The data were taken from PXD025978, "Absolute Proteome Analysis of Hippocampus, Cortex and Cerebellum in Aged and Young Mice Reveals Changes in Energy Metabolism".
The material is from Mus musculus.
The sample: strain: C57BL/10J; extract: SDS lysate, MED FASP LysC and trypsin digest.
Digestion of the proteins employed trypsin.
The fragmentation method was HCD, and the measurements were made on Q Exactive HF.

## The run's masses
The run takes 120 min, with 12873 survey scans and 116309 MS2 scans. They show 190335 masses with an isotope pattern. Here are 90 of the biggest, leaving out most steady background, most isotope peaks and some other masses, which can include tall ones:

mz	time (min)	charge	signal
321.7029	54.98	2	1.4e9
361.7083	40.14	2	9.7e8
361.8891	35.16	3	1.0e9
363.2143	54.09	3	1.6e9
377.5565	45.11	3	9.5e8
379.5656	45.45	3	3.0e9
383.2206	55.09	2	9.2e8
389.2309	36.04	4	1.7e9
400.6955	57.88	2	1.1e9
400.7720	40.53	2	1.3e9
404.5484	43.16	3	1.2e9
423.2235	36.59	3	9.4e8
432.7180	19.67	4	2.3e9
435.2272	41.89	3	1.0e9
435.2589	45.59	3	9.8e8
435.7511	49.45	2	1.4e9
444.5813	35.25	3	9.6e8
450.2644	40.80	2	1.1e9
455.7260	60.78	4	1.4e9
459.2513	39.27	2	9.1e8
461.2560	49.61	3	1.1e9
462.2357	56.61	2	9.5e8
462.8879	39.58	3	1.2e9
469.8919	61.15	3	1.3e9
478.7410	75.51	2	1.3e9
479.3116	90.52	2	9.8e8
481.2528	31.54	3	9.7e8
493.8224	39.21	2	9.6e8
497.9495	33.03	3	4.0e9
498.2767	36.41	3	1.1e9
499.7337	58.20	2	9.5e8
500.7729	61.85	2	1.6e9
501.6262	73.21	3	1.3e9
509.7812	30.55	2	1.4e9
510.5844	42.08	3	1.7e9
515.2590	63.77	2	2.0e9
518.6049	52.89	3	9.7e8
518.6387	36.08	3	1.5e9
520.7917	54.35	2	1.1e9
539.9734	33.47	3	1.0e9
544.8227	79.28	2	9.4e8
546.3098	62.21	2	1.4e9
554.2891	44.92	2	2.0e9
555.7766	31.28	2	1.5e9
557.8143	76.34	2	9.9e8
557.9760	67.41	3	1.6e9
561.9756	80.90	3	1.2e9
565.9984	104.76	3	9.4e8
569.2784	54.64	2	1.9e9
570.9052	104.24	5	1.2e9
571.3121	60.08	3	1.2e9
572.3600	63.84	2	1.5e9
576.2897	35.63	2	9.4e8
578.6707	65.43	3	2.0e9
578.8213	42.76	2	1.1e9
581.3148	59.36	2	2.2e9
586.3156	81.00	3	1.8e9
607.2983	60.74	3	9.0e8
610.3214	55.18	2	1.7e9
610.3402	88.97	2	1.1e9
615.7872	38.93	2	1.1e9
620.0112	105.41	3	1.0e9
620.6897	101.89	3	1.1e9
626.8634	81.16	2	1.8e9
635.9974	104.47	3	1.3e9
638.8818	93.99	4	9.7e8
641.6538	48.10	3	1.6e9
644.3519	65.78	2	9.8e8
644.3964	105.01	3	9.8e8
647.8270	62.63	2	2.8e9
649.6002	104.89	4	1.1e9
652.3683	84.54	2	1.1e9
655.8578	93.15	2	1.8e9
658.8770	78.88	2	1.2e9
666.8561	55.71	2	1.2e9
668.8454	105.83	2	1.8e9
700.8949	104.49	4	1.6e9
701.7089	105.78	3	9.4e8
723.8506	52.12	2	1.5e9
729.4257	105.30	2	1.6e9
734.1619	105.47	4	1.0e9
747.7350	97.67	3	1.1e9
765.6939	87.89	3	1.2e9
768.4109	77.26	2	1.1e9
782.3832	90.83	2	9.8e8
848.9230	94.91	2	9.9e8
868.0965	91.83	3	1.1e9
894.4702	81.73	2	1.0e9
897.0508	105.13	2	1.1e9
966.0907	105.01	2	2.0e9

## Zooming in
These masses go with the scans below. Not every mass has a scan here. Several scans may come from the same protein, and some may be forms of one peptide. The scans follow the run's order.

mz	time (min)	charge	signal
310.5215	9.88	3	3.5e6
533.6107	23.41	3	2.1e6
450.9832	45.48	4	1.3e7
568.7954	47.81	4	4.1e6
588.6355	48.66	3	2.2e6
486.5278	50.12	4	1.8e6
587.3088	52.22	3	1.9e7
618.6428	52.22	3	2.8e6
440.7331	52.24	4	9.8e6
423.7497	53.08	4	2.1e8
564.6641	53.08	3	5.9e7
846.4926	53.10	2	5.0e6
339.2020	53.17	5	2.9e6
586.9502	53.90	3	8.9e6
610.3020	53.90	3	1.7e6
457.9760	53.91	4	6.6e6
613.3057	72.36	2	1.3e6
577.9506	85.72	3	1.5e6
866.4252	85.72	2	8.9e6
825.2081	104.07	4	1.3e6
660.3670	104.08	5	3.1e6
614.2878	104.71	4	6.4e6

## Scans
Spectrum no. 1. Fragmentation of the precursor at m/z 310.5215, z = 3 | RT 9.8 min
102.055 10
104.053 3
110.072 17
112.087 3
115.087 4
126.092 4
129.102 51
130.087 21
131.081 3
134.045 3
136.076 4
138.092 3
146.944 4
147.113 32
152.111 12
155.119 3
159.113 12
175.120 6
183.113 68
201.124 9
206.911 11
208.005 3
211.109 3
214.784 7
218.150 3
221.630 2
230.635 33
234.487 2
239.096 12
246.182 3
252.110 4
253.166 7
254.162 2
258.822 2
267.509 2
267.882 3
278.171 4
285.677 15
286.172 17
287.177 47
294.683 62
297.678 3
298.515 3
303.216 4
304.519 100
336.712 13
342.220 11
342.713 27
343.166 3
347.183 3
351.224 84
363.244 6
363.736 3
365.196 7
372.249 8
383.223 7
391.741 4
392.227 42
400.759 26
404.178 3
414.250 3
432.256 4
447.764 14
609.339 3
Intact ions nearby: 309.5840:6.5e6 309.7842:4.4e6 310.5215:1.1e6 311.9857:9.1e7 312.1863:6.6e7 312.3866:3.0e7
Peak assignments: 102.055: a1, 112.087: R-NH3 immonium, 129.102: y1-H2O, 130.087: y1-NH3, 147.113: y1, 152.111: y2²⁺, 201.124: a2, 211.109: b2-H2O, 234.487: y5³⁺, 267.509: y6³⁺, 285.677: y4-H2O²⁺, 286.172: y4-NH3²⁺, 294.683: y4²⁺, 303.216: y2, 304.519: p-H2O³⁺, 342.220: y5-H2O²⁺, 342.713: y5-NH3²⁺, 351.224: y5²⁺, 383.223: b6-H2O²⁺, 392.227: b6²⁺, 400.759: y6²⁺, 414.250: y3-H2O, 432.256: y3, 609.339: b5-H2O
Top candidate: EVIRERK (prob. 90%)

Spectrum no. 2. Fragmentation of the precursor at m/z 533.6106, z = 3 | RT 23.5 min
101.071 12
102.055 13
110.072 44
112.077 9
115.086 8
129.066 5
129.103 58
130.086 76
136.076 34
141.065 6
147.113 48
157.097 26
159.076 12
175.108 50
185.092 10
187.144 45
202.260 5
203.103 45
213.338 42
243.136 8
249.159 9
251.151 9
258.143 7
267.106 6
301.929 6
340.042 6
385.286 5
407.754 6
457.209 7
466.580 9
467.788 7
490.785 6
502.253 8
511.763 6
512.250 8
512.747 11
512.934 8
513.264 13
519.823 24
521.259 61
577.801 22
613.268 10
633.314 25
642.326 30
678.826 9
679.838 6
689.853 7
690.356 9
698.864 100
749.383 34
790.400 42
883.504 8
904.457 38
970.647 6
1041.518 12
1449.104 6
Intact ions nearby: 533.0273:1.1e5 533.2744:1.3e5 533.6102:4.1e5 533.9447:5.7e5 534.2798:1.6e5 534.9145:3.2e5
Peak assignments: 101.071: Q immonium, 102.055: E immonium, 110.072: H immonium, 129.103: y1-H2O, 130.086: y1-NH3, 147.113: y1, 175.108: a2, 185.092: b2-H2O, 203.103: b2, 243.136: int LE, 251.151: int IH, 258.143: y2-NH3, 512.250: y8-H2O²⁺, 512.747: y8-NH3²⁺, 521.259: y8²⁺, 577.801: y9²⁺, 633.314: y10-H2O²⁺, 642.326: y10²⁺, 689.853: y11-H2O²⁺, 690.356: y11-NH3²⁺, 698.864: y11²⁺, 749.383: y12²⁺, 790.400: y6, 904.457: y7, 1041.518: y8
Top candidate: TTLEIHNTEERQK (prob. 99%)

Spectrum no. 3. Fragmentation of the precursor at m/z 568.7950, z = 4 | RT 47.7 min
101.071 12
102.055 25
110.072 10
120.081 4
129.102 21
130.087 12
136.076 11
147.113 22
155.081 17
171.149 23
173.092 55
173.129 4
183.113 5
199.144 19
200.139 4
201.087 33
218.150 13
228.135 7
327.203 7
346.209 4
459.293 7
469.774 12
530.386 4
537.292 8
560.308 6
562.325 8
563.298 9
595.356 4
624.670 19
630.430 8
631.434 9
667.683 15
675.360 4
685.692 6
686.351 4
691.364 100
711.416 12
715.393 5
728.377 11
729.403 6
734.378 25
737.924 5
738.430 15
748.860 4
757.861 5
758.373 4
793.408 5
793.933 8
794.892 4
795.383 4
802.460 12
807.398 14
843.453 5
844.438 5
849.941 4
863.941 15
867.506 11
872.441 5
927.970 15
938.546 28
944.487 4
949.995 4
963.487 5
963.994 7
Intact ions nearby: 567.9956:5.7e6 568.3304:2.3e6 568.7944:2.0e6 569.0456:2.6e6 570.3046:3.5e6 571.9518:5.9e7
Peak assignments: 101.071: Q immonium, 102.055: E immonium, 129.102: y1-H2O, 130.087: y1-NH3, 147.113: y1, 173.092: a2, 200.139: y2-H2O, 201.087: b2, 218.150: y2, 346.209: y3, 459.293: y4, 624.670: y18³⁺, 667.683: y19³⁺, 691.364: y20³⁺, 734.378: y21³⁺
Top candidate: AEAESRAEAARIEGEGSVLQAK (prob. 90%)
Probable co-eluting peptide: VVAGVATALAHK/2 at m/z 568.84, with 199.144: b2, 327.203: b4, 711.416: y7, 867.506: y9, 938.546: y10

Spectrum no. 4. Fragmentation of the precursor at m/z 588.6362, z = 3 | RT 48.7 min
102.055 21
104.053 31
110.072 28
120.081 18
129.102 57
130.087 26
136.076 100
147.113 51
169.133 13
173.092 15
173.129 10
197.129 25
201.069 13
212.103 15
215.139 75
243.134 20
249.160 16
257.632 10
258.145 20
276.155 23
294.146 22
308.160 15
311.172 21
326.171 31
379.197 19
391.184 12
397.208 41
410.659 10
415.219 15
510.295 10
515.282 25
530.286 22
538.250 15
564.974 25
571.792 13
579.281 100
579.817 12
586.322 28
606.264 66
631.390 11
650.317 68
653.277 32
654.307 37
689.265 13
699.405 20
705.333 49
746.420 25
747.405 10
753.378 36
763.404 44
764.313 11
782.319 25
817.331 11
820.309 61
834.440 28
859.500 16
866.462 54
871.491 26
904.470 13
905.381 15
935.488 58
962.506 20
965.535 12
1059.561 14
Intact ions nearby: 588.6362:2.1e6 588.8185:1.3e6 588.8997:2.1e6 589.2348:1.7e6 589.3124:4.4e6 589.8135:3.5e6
Peak assignments: 129.102: y1-H2O, 130.087: y1-NH3, 136.076: Y immonium, 147.113: y1, 530.286: y9²⁺, 579.817: y10²⁺, 606.264: b5, 631.390: y5, 705.333: b6, 746.420: y6, 859.500: y7, 962.506: y8, 1059.561: y9
Top candidate: NRYGDVPCLDQTRVK (prob. 99%)
Probable co-eluting peptide: EITALAPSTM(+15.99)K/2 at m/z 589.31, with 243.134: b2, 294.146: y2, 415.219: b4, 579.281: y5, 650.317: y6, 763.404: y7, 834.440: y8, 935.488: y9

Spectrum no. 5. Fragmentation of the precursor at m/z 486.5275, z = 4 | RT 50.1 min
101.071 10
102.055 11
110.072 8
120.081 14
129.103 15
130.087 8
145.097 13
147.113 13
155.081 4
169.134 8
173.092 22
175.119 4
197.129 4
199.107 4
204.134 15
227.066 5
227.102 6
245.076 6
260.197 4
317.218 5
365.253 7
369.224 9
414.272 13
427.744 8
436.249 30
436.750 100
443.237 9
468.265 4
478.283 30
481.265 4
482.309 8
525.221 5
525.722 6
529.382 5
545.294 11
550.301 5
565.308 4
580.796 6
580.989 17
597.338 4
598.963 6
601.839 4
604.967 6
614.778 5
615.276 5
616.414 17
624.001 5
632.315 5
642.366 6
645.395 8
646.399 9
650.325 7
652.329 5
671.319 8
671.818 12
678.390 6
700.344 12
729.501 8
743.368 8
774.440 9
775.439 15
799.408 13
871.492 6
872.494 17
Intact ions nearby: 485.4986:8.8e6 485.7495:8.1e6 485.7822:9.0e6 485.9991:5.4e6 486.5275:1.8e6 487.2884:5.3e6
Peak assignments: 101.071: Q immonium, 110.072: H immonium, 129.103: y1-H2O, 130.087: y1-NH3, 147.113: y1, 204.134: y2, 317.218: y3, 414.272: y4, 481.265: b8²⁺, 545.294: b9²⁺, 601.839: b10²⁺
Top candidate: LRLTPQHDQIQAQPLGK (prob. 90%)

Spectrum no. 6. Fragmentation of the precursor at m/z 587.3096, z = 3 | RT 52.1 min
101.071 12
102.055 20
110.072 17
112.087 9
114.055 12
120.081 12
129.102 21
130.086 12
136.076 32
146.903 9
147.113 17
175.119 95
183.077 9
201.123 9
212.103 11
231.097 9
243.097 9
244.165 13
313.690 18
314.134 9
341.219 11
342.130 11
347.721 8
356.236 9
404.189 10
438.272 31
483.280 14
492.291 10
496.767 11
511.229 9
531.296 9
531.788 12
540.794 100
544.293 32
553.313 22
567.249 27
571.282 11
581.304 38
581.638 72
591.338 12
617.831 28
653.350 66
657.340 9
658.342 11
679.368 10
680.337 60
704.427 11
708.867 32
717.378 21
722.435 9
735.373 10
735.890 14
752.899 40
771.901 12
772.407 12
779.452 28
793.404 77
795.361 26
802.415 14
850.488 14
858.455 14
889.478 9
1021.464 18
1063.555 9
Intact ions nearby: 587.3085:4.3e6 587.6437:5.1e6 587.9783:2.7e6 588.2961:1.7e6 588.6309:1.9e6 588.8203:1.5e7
Peak assignments: 102.055: a1, 112.087: R-NH3 immonium, 136.076: Y immonium, 175.119: y1, 183.077: b2-H2O, 313.690: b5²⁺, 342.130: int PED, 404.189: y3, 483.280: b8²⁺, 511.229: y8²⁺, 531.788: b9-H2O²⁺, 540.794: b9²⁺, 544.293: y13³⁺, 567.249: y4, 581.304: p-H2O³⁺, 581.638: p-NH3³⁺, 680.337: y5, 722.435: b6-NH3, 735.890: b12²⁺, 771.901: y12-NH3²⁺, 772.407: y12-NH3²⁺ isotope, 793.404: b13²⁺, 795.361: y6, 1021.464: y8, 1063.555: b9-NH3
Top candidate: EAIRRLPEDLYNDR (prob. 99%)

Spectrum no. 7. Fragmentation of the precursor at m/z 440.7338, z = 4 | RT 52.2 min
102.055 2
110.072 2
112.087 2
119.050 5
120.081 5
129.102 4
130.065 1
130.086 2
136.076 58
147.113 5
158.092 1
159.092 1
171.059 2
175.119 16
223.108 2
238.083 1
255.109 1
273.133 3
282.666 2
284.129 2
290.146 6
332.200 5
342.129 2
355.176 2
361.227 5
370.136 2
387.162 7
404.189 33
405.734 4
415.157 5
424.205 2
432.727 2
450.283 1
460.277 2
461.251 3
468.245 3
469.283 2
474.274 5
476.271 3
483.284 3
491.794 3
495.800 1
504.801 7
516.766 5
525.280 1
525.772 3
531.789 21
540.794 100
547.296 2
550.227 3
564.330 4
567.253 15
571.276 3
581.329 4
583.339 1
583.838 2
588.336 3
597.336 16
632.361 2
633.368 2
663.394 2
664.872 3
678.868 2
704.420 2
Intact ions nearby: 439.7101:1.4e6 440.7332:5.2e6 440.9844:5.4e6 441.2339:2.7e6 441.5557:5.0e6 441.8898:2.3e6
The same neutral mass as scan 6, in a different charge state and at about the same time. The peaks in common include that scan's b8²⁺, b9²⁺, y1, y3 and y4.
Peak assignments: 102.055: a1, 112.087: R-NH3 immonium, 136.076: Y immonium, 158.092: y1-NH3, 175.119: y1, 284.129: y4²⁺, 290.146: y2, 342.129: int PED, 361.227: b6-H2O²⁺, 387.162: y3-NH3, 404.189: y3, 474.274: b8-H2O²⁺, 483.284: b8²⁺, 531.789: b9-H2O²⁺, 540.794: b9²⁺, 550.227: y4-NH3, 567.253: y4, 588.336: b10-H2O²⁺, 597.336: b10²⁺, 678.868: b11²⁺
Top candidate: EAIRRLPEDLYNDR (prob. 90%)

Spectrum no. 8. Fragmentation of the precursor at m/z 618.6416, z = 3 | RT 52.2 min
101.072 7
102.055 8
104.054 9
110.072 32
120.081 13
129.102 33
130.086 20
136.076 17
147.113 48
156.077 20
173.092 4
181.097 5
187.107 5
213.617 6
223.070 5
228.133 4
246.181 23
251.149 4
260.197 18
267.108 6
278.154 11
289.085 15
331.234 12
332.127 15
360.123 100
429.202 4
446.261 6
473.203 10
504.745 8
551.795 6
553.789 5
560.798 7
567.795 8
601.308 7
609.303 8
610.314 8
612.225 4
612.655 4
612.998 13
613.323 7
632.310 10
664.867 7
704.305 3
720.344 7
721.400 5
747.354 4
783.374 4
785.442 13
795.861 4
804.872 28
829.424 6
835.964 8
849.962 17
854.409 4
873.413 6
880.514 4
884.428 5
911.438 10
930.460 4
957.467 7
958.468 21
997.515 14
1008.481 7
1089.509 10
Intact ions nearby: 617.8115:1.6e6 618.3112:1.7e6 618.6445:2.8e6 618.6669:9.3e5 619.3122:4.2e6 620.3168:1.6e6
Peak assignments: 102.055: E immonium, 104.054: M immonium, 110.072: H immonium, 129.102: y1-H2O, 130.086: y1-NH3, 147.113: y1, 246.181: y2, 429.202: y7²⁺, 567.795: b10²⁺, 632.310: b11²⁺, 720.344: y6, 747.354: b13²⁺, 783.374: b7, 795.861: b14-H2O²⁺, 804.872: b14²⁺, 854.409: b15²⁺, 884.428: b8, 997.515: b9
Top candidate: LGLMRD(-18.01)DTLHETEDVK (prob. 40%) or LGLMRDD(-18.01)TLHETEDVK (prob. 40%) or LGLMRDDT(-18.01)LHETEDVK (prob. 5%) or other (prob. 15%)

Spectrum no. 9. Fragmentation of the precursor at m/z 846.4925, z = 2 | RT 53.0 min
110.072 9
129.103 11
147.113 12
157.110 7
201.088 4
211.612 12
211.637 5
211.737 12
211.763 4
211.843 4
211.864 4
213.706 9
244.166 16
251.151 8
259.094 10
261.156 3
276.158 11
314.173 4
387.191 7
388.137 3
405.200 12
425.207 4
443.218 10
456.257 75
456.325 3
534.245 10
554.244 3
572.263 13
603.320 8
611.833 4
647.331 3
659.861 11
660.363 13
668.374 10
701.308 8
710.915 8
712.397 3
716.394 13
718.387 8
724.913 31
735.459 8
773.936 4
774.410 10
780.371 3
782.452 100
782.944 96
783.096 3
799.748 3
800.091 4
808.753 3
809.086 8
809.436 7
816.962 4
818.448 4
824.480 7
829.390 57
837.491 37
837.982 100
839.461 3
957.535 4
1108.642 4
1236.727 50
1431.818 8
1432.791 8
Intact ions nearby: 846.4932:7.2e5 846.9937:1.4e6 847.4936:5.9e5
Peak assignments: 110.072: H immonium, 129.103: y1-H2O, 147.113: y1, 244.166: y2, 425.207: int MRH, 456.257: b4, 603.320: b10-NH3²⁺, 611.833: b10²⁺, 659.861: b11-NH3²⁺, 660.363: b11-NH3²⁺ isotope, 668.374: b11²⁺, 716.394: b12-NH3²⁺, 724.913: b12²⁺, 735.459: y6, 837.491: p-H2O²⁺, 837.982: p-NH3²⁺, 957.535: b8, 1236.727: y10
Top candidate: RALDLTMRHQILPK (prob. 90%)

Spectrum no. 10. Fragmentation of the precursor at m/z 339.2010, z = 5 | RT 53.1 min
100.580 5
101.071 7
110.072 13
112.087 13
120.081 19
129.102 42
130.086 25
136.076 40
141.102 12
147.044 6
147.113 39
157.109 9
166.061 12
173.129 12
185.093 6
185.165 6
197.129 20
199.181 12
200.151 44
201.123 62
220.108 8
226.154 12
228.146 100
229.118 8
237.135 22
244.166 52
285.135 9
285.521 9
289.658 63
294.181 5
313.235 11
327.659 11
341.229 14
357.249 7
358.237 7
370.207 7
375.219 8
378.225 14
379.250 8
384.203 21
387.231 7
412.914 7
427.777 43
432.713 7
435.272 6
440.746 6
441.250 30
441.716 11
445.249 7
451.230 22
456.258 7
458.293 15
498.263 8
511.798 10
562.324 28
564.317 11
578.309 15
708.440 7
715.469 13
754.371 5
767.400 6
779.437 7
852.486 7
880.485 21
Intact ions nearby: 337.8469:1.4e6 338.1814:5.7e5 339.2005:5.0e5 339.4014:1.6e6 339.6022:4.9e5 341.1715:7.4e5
Same neutral mass as scan 9, in a different charge state and at about the same time. The peaks in common include scan 9's b4, y1 and y2.
Peak assignments: 101.071: Q immonium, 110.072: H immonium, 112.087: R-NH3 immonium, 129.102: y1-H2O, 130.086: y1-NH3, 147.113: y1, 200.151: a2, 226.154: y2-H2O, 228.146: b2, 244.166: y2, 313.235: a3, 341.229: b3, 357.249: y3, 375.219: y9³⁺, 412.914: y10³⁺, 456.258: b4, 511.798: y8²⁺, 562.324: y9²⁺
Top candidate: RALDLTMRHQILPK (prob. 99%)

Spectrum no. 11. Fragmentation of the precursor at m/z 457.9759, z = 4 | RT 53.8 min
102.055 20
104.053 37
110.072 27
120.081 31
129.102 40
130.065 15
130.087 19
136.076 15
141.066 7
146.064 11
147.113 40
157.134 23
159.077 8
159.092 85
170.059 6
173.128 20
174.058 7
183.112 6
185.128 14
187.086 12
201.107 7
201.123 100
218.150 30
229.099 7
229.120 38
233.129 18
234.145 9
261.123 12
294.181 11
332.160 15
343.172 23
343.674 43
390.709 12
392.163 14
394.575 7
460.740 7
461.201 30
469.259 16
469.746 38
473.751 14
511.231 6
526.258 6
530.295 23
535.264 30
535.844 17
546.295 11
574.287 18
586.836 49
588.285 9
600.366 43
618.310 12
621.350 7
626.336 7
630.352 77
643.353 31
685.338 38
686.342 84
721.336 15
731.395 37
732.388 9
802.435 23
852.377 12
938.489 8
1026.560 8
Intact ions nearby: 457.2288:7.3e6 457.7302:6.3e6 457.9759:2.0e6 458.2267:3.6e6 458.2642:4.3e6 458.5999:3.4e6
Peak assignments: 102.055: E immonium, 104.053: M immonium, 110.072: H immonium, 129.102: y1-H2O, 130.087: y1-NH3, 136.076: Y immonium, 141.066: int GT-H2O, 147.113: y1, 159.077: int GT, 159.092: W immonium, 187.086: y4-NH3²⁺, 201.123: y2-NH3, 218.150: y2, 233.129: a2, 261.123: b2, 332.160: b3, 390.709: y7²⁺, 460.740: y9-H2O²⁺, 461.201: b4, 469.746: y9²⁺, 526.258: y10-H2O²⁺, 535.264: y10²⁺, 546.295: y5, 574.287: b5, 643.353: y6, 938.489: y9
Top candidate: PYAELWMGTHPRGDAK (prob. 99%)

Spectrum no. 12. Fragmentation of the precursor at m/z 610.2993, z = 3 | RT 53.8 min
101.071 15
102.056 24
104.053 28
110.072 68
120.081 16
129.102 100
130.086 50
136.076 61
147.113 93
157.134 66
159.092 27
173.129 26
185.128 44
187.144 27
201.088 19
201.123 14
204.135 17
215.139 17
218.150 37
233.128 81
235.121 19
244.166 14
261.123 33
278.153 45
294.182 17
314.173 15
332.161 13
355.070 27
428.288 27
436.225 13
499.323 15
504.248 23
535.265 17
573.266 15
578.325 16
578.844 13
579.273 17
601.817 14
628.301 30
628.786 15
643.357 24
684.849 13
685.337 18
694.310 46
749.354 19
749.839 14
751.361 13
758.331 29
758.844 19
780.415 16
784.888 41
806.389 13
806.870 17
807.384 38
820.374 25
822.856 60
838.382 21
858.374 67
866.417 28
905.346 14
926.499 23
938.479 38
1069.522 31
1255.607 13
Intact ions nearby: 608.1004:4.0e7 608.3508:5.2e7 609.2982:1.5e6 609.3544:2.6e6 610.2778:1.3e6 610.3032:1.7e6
Same neutral mass as scan 11, in a different charge state and at about the same time. The peaks in common include that scan's b2, b3, y1, y2, y6, y9 and y10²⁺.
Peak assignments: 102.056: E immonium, 104.053: M immonium, 110.072: H immonium, 129.102: y1-H2O, 130.086: y1-NH3, 136.076: Y immonium, 147.113: y1, 159.092: W immonium, 201.088: int AE, 201.123: y2-NH3, 218.150: y2, 233.128: a2, 235.121: int HP, 261.123: b2, 314.173: int AEL, 332.161: b3, 535.265: y10²⁺, 628.301: y11²⁺, 643.357: y6, 684.849: y12²⁺, 780.415: y7, 784.888: y14²⁺, 866.417: y15²⁺, 938.479: y9, 1069.522: y10, 1255.607: y11
Top candidate: PYAELWMGTHPRGDAK (prob. 99%)

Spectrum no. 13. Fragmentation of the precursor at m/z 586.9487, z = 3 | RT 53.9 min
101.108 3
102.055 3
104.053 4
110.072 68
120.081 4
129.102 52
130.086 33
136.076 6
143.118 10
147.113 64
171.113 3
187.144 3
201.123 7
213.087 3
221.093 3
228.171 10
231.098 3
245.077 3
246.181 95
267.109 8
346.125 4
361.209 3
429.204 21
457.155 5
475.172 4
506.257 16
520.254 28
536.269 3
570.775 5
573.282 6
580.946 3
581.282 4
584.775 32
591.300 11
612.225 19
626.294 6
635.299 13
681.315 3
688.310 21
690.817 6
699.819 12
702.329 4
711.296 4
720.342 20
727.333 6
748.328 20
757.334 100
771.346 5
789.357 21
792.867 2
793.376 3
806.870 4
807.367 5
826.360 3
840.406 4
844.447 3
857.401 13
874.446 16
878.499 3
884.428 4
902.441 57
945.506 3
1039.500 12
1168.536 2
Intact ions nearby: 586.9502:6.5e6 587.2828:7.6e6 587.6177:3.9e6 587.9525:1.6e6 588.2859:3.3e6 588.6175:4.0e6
Peak assignments: 101.108: K immonium, 102.055: E immonium, 104.053: M immonium, 110.072: H immonium, 129.102: y1-H2O, 130.086: y1-NH3, 143.118: a2, 147.113: y1, 171.113: b2, 213.087: int ET-H2O, 228.171: y2-H2O, 231.098: int ET, 245.077: int ED, 246.181: y2, 267.109: int HE, 346.125: int TED, 361.209: y3, 429.204: y7²⁺, 475.172: int ETED, 520.254: b9²⁺, 536.269: y9²⁺, 573.282: b5, 580.946: p-H2O³⁺, 581.282: p-H2O³⁺ isotope, 584.775: b10²⁺, 591.300: y5, 626.294: b11-H2O²⁺, 635.299: b11²⁺, 688.310: b6, 690.817: b12-H2O²⁺, 699.819: b12²⁺, 702.329: y6-H2O, 720.342: y6, 748.328: b13-H2O²⁺, 757.334: b13²⁺, 771.346: b7-H2O, 789.357: b7, 806.870: b14²⁺, 807.367: b14²⁺ isotope, 857.401: y7, 874.446: a8, 884.428: b8-H2O, 902.441: b8, 1039.500: b9, 1168.536: b10
Top candidate: GLMRDDTLHETEDVK (prob. 99%)

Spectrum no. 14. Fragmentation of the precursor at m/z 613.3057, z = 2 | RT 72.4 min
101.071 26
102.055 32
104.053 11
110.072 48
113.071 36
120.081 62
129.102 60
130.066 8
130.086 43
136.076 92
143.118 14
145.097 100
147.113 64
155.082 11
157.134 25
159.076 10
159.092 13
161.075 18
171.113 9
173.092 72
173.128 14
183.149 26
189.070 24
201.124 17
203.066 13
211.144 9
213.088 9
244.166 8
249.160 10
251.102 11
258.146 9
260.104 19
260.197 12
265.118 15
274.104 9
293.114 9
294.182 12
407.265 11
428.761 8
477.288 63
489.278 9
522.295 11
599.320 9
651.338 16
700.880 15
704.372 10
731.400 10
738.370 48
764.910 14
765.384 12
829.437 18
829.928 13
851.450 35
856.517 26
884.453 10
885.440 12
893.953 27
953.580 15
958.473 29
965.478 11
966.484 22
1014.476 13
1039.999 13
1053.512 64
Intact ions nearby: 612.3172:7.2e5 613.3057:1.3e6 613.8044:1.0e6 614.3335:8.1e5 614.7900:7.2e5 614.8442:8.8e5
Peak assignments: 102.055: E immonium, 120.081: F immonium, 129.102: y1-H2O, 130.086: y1-NH3, 145.097: a2, 147.113: y1, 155.082: b2-H2O, 173.092: b2, 274.104: int ASD, 294.182: y2, 407.265: y3, 522.295: y4, 651.338: y5, 738.370: y6, 851.450: y7, 966.484: y8, 1053.512: y9
Top candidate: TASDLSEDLFK (prob. 90%)

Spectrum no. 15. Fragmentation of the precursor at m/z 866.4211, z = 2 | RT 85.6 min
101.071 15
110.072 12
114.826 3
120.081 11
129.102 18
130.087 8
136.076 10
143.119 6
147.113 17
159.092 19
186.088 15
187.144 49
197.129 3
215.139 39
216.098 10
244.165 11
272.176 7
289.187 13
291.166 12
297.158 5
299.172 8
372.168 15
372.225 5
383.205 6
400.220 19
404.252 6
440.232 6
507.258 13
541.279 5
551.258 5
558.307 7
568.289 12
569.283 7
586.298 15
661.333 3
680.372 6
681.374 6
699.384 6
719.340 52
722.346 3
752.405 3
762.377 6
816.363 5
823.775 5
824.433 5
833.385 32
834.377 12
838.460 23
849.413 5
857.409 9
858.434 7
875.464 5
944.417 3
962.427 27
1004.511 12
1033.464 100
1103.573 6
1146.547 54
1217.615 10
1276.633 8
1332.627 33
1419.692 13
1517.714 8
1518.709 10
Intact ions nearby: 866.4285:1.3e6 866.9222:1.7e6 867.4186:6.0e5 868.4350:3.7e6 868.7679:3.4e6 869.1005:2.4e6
Peak assignments: 101.071: Q immonium, 129.102: y1-H2O, 130.087: y1-NH3, 147.113: y1, 159.092: W immonium, 186.088: int GQ, 187.144: a2, 197.129: b2-H2O, 215.139: b2, 244.165: a3, 291.166: y3, 299.172: int LGQ, 372.168: int GQW, 372.225: a4, 400.220: b4, 404.252: y4, 507.258: y5, 558.307: a5, 568.289: b5-H2O, 586.298: b5, 681.374: b6-H2O, 699.384: b6, 719.340: y7, 752.405: b7-H2O, 816.363: y8-NH3, 833.385: y8, 944.417: y9-H2O, 962.427: y9, 1033.464: y10, 1146.547: y11, 1332.627: y12, 1517.714: y14, 1518.709: y14 isotope
Top candidate: TLGQWIAENPDCLGSK (prob. 99%)

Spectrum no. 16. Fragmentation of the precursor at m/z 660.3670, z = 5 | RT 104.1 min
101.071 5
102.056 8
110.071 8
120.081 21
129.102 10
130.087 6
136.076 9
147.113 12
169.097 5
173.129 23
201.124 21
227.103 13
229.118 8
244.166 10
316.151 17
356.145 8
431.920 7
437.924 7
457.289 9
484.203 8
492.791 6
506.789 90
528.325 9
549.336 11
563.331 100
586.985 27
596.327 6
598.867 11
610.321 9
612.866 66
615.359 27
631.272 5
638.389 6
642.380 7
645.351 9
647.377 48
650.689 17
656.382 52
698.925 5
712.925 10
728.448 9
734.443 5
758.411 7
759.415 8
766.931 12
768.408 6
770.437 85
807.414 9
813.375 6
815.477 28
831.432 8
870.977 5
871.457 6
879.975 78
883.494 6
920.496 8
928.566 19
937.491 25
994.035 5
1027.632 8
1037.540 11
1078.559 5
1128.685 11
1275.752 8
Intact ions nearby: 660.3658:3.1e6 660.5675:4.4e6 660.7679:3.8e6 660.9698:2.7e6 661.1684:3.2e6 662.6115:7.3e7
Peak assignments: 101.071: Q immonium, 102.056: E immonium, 120.081: F immonium, 129.102: y1-H2O, 130.087: y1-NH3, 147.113: y1, 173.129: int SL-CO, 201.124: int SL, 227.103: int PE, 229.118: int LD, 244.166: y2, 316.151: int SLD, 356.145: int PEE, 437.924: b12³⁺, 457.289: y4, 484.203: int PEEQ, 506.789: b9²⁺, 528.325: y5, 563.331: b10²⁺, 586.985: y16³⁺, 612.866: b11²⁺, 615.359: y6, 631.272: int PEEQF, 647.377: b12-H2O²⁺, 656.382: b12²⁺, 712.925: b13²⁺, 728.448: y7, 758.411: y14-NH3²⁺, 766.931: y14²⁺, 770.437: b14²⁺, 815.477: y8, 870.977: y16-H2O²⁺, 871.457: y16-NH3²⁺, 879.975: y16²⁺, 883.494: b16²⁺, 928.566: y9, 937.491: y17²⁺, 994.035: y18²⁺, 1027.632: y10, 1037.540: y19²⁺, 1078.559: y20-NH3²⁺, 1128.685: y11, 1275.752: y12
Top candidate: RARVVFGPELVSLDPEEQFTVLSLSAGRPK (prob. 99%)

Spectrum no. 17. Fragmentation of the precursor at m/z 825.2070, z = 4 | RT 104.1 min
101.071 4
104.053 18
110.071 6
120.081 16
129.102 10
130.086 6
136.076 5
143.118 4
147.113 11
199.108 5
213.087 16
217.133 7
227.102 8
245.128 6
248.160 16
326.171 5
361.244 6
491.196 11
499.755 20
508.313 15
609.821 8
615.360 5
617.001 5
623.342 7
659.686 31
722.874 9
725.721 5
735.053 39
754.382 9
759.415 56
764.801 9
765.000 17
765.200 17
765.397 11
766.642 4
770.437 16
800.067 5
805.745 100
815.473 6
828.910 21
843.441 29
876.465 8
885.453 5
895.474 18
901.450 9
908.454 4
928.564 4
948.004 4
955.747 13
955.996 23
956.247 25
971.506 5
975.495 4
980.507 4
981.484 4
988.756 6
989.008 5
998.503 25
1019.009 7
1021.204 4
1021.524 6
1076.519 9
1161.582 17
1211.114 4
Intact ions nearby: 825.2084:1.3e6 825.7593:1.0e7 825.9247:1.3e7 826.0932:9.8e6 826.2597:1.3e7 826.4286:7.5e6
Same neutral mass as scan 16, in a different charge state and at about the same time. Recurring here: scan 16's b14²⁺, y1, y6, y8 and y9.
Peak assignments: 101.071: Q immonium, 120.081: F immonium, 129.102: y1-H2O, 130.086: y1-NH3, 147.113: y1, 615.360: y6, 770.437: b14²⁺, 815.473: y8, 928.564: y9, 948.004: b17²⁺
Top candidate: RARVVFGPELVSLDPEEQFTVLSLSAGRPK (prob. 60%) or other (prob. 40%)

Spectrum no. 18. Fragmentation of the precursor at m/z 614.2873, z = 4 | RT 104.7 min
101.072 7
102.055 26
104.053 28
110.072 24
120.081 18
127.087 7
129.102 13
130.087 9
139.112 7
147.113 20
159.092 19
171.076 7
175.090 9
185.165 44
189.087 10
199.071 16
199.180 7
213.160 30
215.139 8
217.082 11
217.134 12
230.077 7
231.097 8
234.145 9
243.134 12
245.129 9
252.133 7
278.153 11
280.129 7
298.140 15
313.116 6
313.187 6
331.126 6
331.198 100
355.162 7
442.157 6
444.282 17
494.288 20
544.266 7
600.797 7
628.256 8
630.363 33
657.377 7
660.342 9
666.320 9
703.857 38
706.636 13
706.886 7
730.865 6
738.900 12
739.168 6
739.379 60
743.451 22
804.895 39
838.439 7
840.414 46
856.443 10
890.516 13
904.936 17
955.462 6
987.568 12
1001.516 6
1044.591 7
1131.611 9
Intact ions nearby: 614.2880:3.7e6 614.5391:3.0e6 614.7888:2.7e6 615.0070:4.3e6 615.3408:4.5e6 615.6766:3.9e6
Peak assignments: 102.055: a1, 104.053: M immonium, 110.072: H immonium, 120.081: F immonium, 129.102: y1-H2O, 130.087: y1-NH3, 147.113: y1, 189.087: a2, 199.071: b2-H2O, 217.082: b2, 230.077: int GGD, 231.097: int TE, 278.153: y2, 298.140: b3-H2O, 331.126: int GGDT, 355.162: b4-H2O, 628.256: b7-H2O, 660.342: y11²⁺, 703.857: y12²⁺, 730.865: y13-NH3²⁺, 739.379: y13²⁺, 804.895: y14²⁺, 840.414: y15²⁺, 904.936: y16²⁺, 955.462: y17²⁺
Top candidate: ESVGGDTEAMASALRNCFSHLMK (prob. 90%)

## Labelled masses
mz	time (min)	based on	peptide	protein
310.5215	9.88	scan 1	EVIRERK	Uqcrb
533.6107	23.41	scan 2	TTLEIHNTEERQK	Ptpn9
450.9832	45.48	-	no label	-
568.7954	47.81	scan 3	AEAESRAEAARIEGEGSVLQAK	Mvp
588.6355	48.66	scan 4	NRYGDVPCLDQTRVK	Ptpn9
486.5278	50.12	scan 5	LRLTPQHDQIQAQPLGK	Dcp1a
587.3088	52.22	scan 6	EAIRRLPEDLYNDR	Uqcrb
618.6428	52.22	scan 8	LGLMRD(-18.01)DTLHETEDVK (site uncertain)	Uqcrb
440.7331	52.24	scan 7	EAIRRLPEDLYNDR	Uqcrb
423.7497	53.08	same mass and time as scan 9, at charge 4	RALDLTMRHQILPK	Uqcrb
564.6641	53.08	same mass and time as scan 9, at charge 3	RALDLTMRHQILPK	Uqcrb
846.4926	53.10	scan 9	RALDLTMRHQILPK	Uqcrb
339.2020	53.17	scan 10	RALDLTMRHQILPK	Uqcrb
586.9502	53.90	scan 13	GLMRDDTLHETEDVK	Uqcrb
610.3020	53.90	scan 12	PYAELWMGTHPRGDAK	Mpi
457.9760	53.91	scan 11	PYAELWMGTHPRGDAK	Mpi
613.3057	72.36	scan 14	TASDLSEDLFK	Rtf1
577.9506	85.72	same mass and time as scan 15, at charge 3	TLGQWIAENPDCLGSK	Mpi
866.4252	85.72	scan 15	TLGQWIAENPDCLGSK	Mpi
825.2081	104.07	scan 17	RARVVFGPELVSLDPEEQFTVLSLSAGRPK (uncertain)	Mvp, if the peptide is right
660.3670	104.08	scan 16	RARVVFGPELVSLDPEEQFTVLSLSAGRPK	Mvp
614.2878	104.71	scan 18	ESVGGDTEAMASALRNCFSHLMK	Mpi

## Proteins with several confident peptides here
- Scans 1, 6, 7, 8, 9, 10 and 13: 5 peptides of Cytochrome b-c1 complex subunit 7 (Uqcrb, Q9D855). These scans cover residues 30-59, 65-78 and 97-103 of its 111 residues.
- Scans 2 and 4: 2 peptides of Tyrosine-protein phosphatase non-receptor type 9 (Ptpn9, O35239). These scans cover residues 331-345 and 445-457 of its 593 residues.
- Scans 3 and 16: 2 peptides of Major vault protein (Mvp, Q9EQK5). These scans cover residues 477-506 and 724-745 of its 861 residues. Scan 17 may belong here too.
- Scans 11, 12, 15 and 18: 3 peptides of Mannose-6-phosphate isomerase (Mpi, Q924M7). These scans cover residues 45-60, 70-85 and 181-203 of its 423 residues.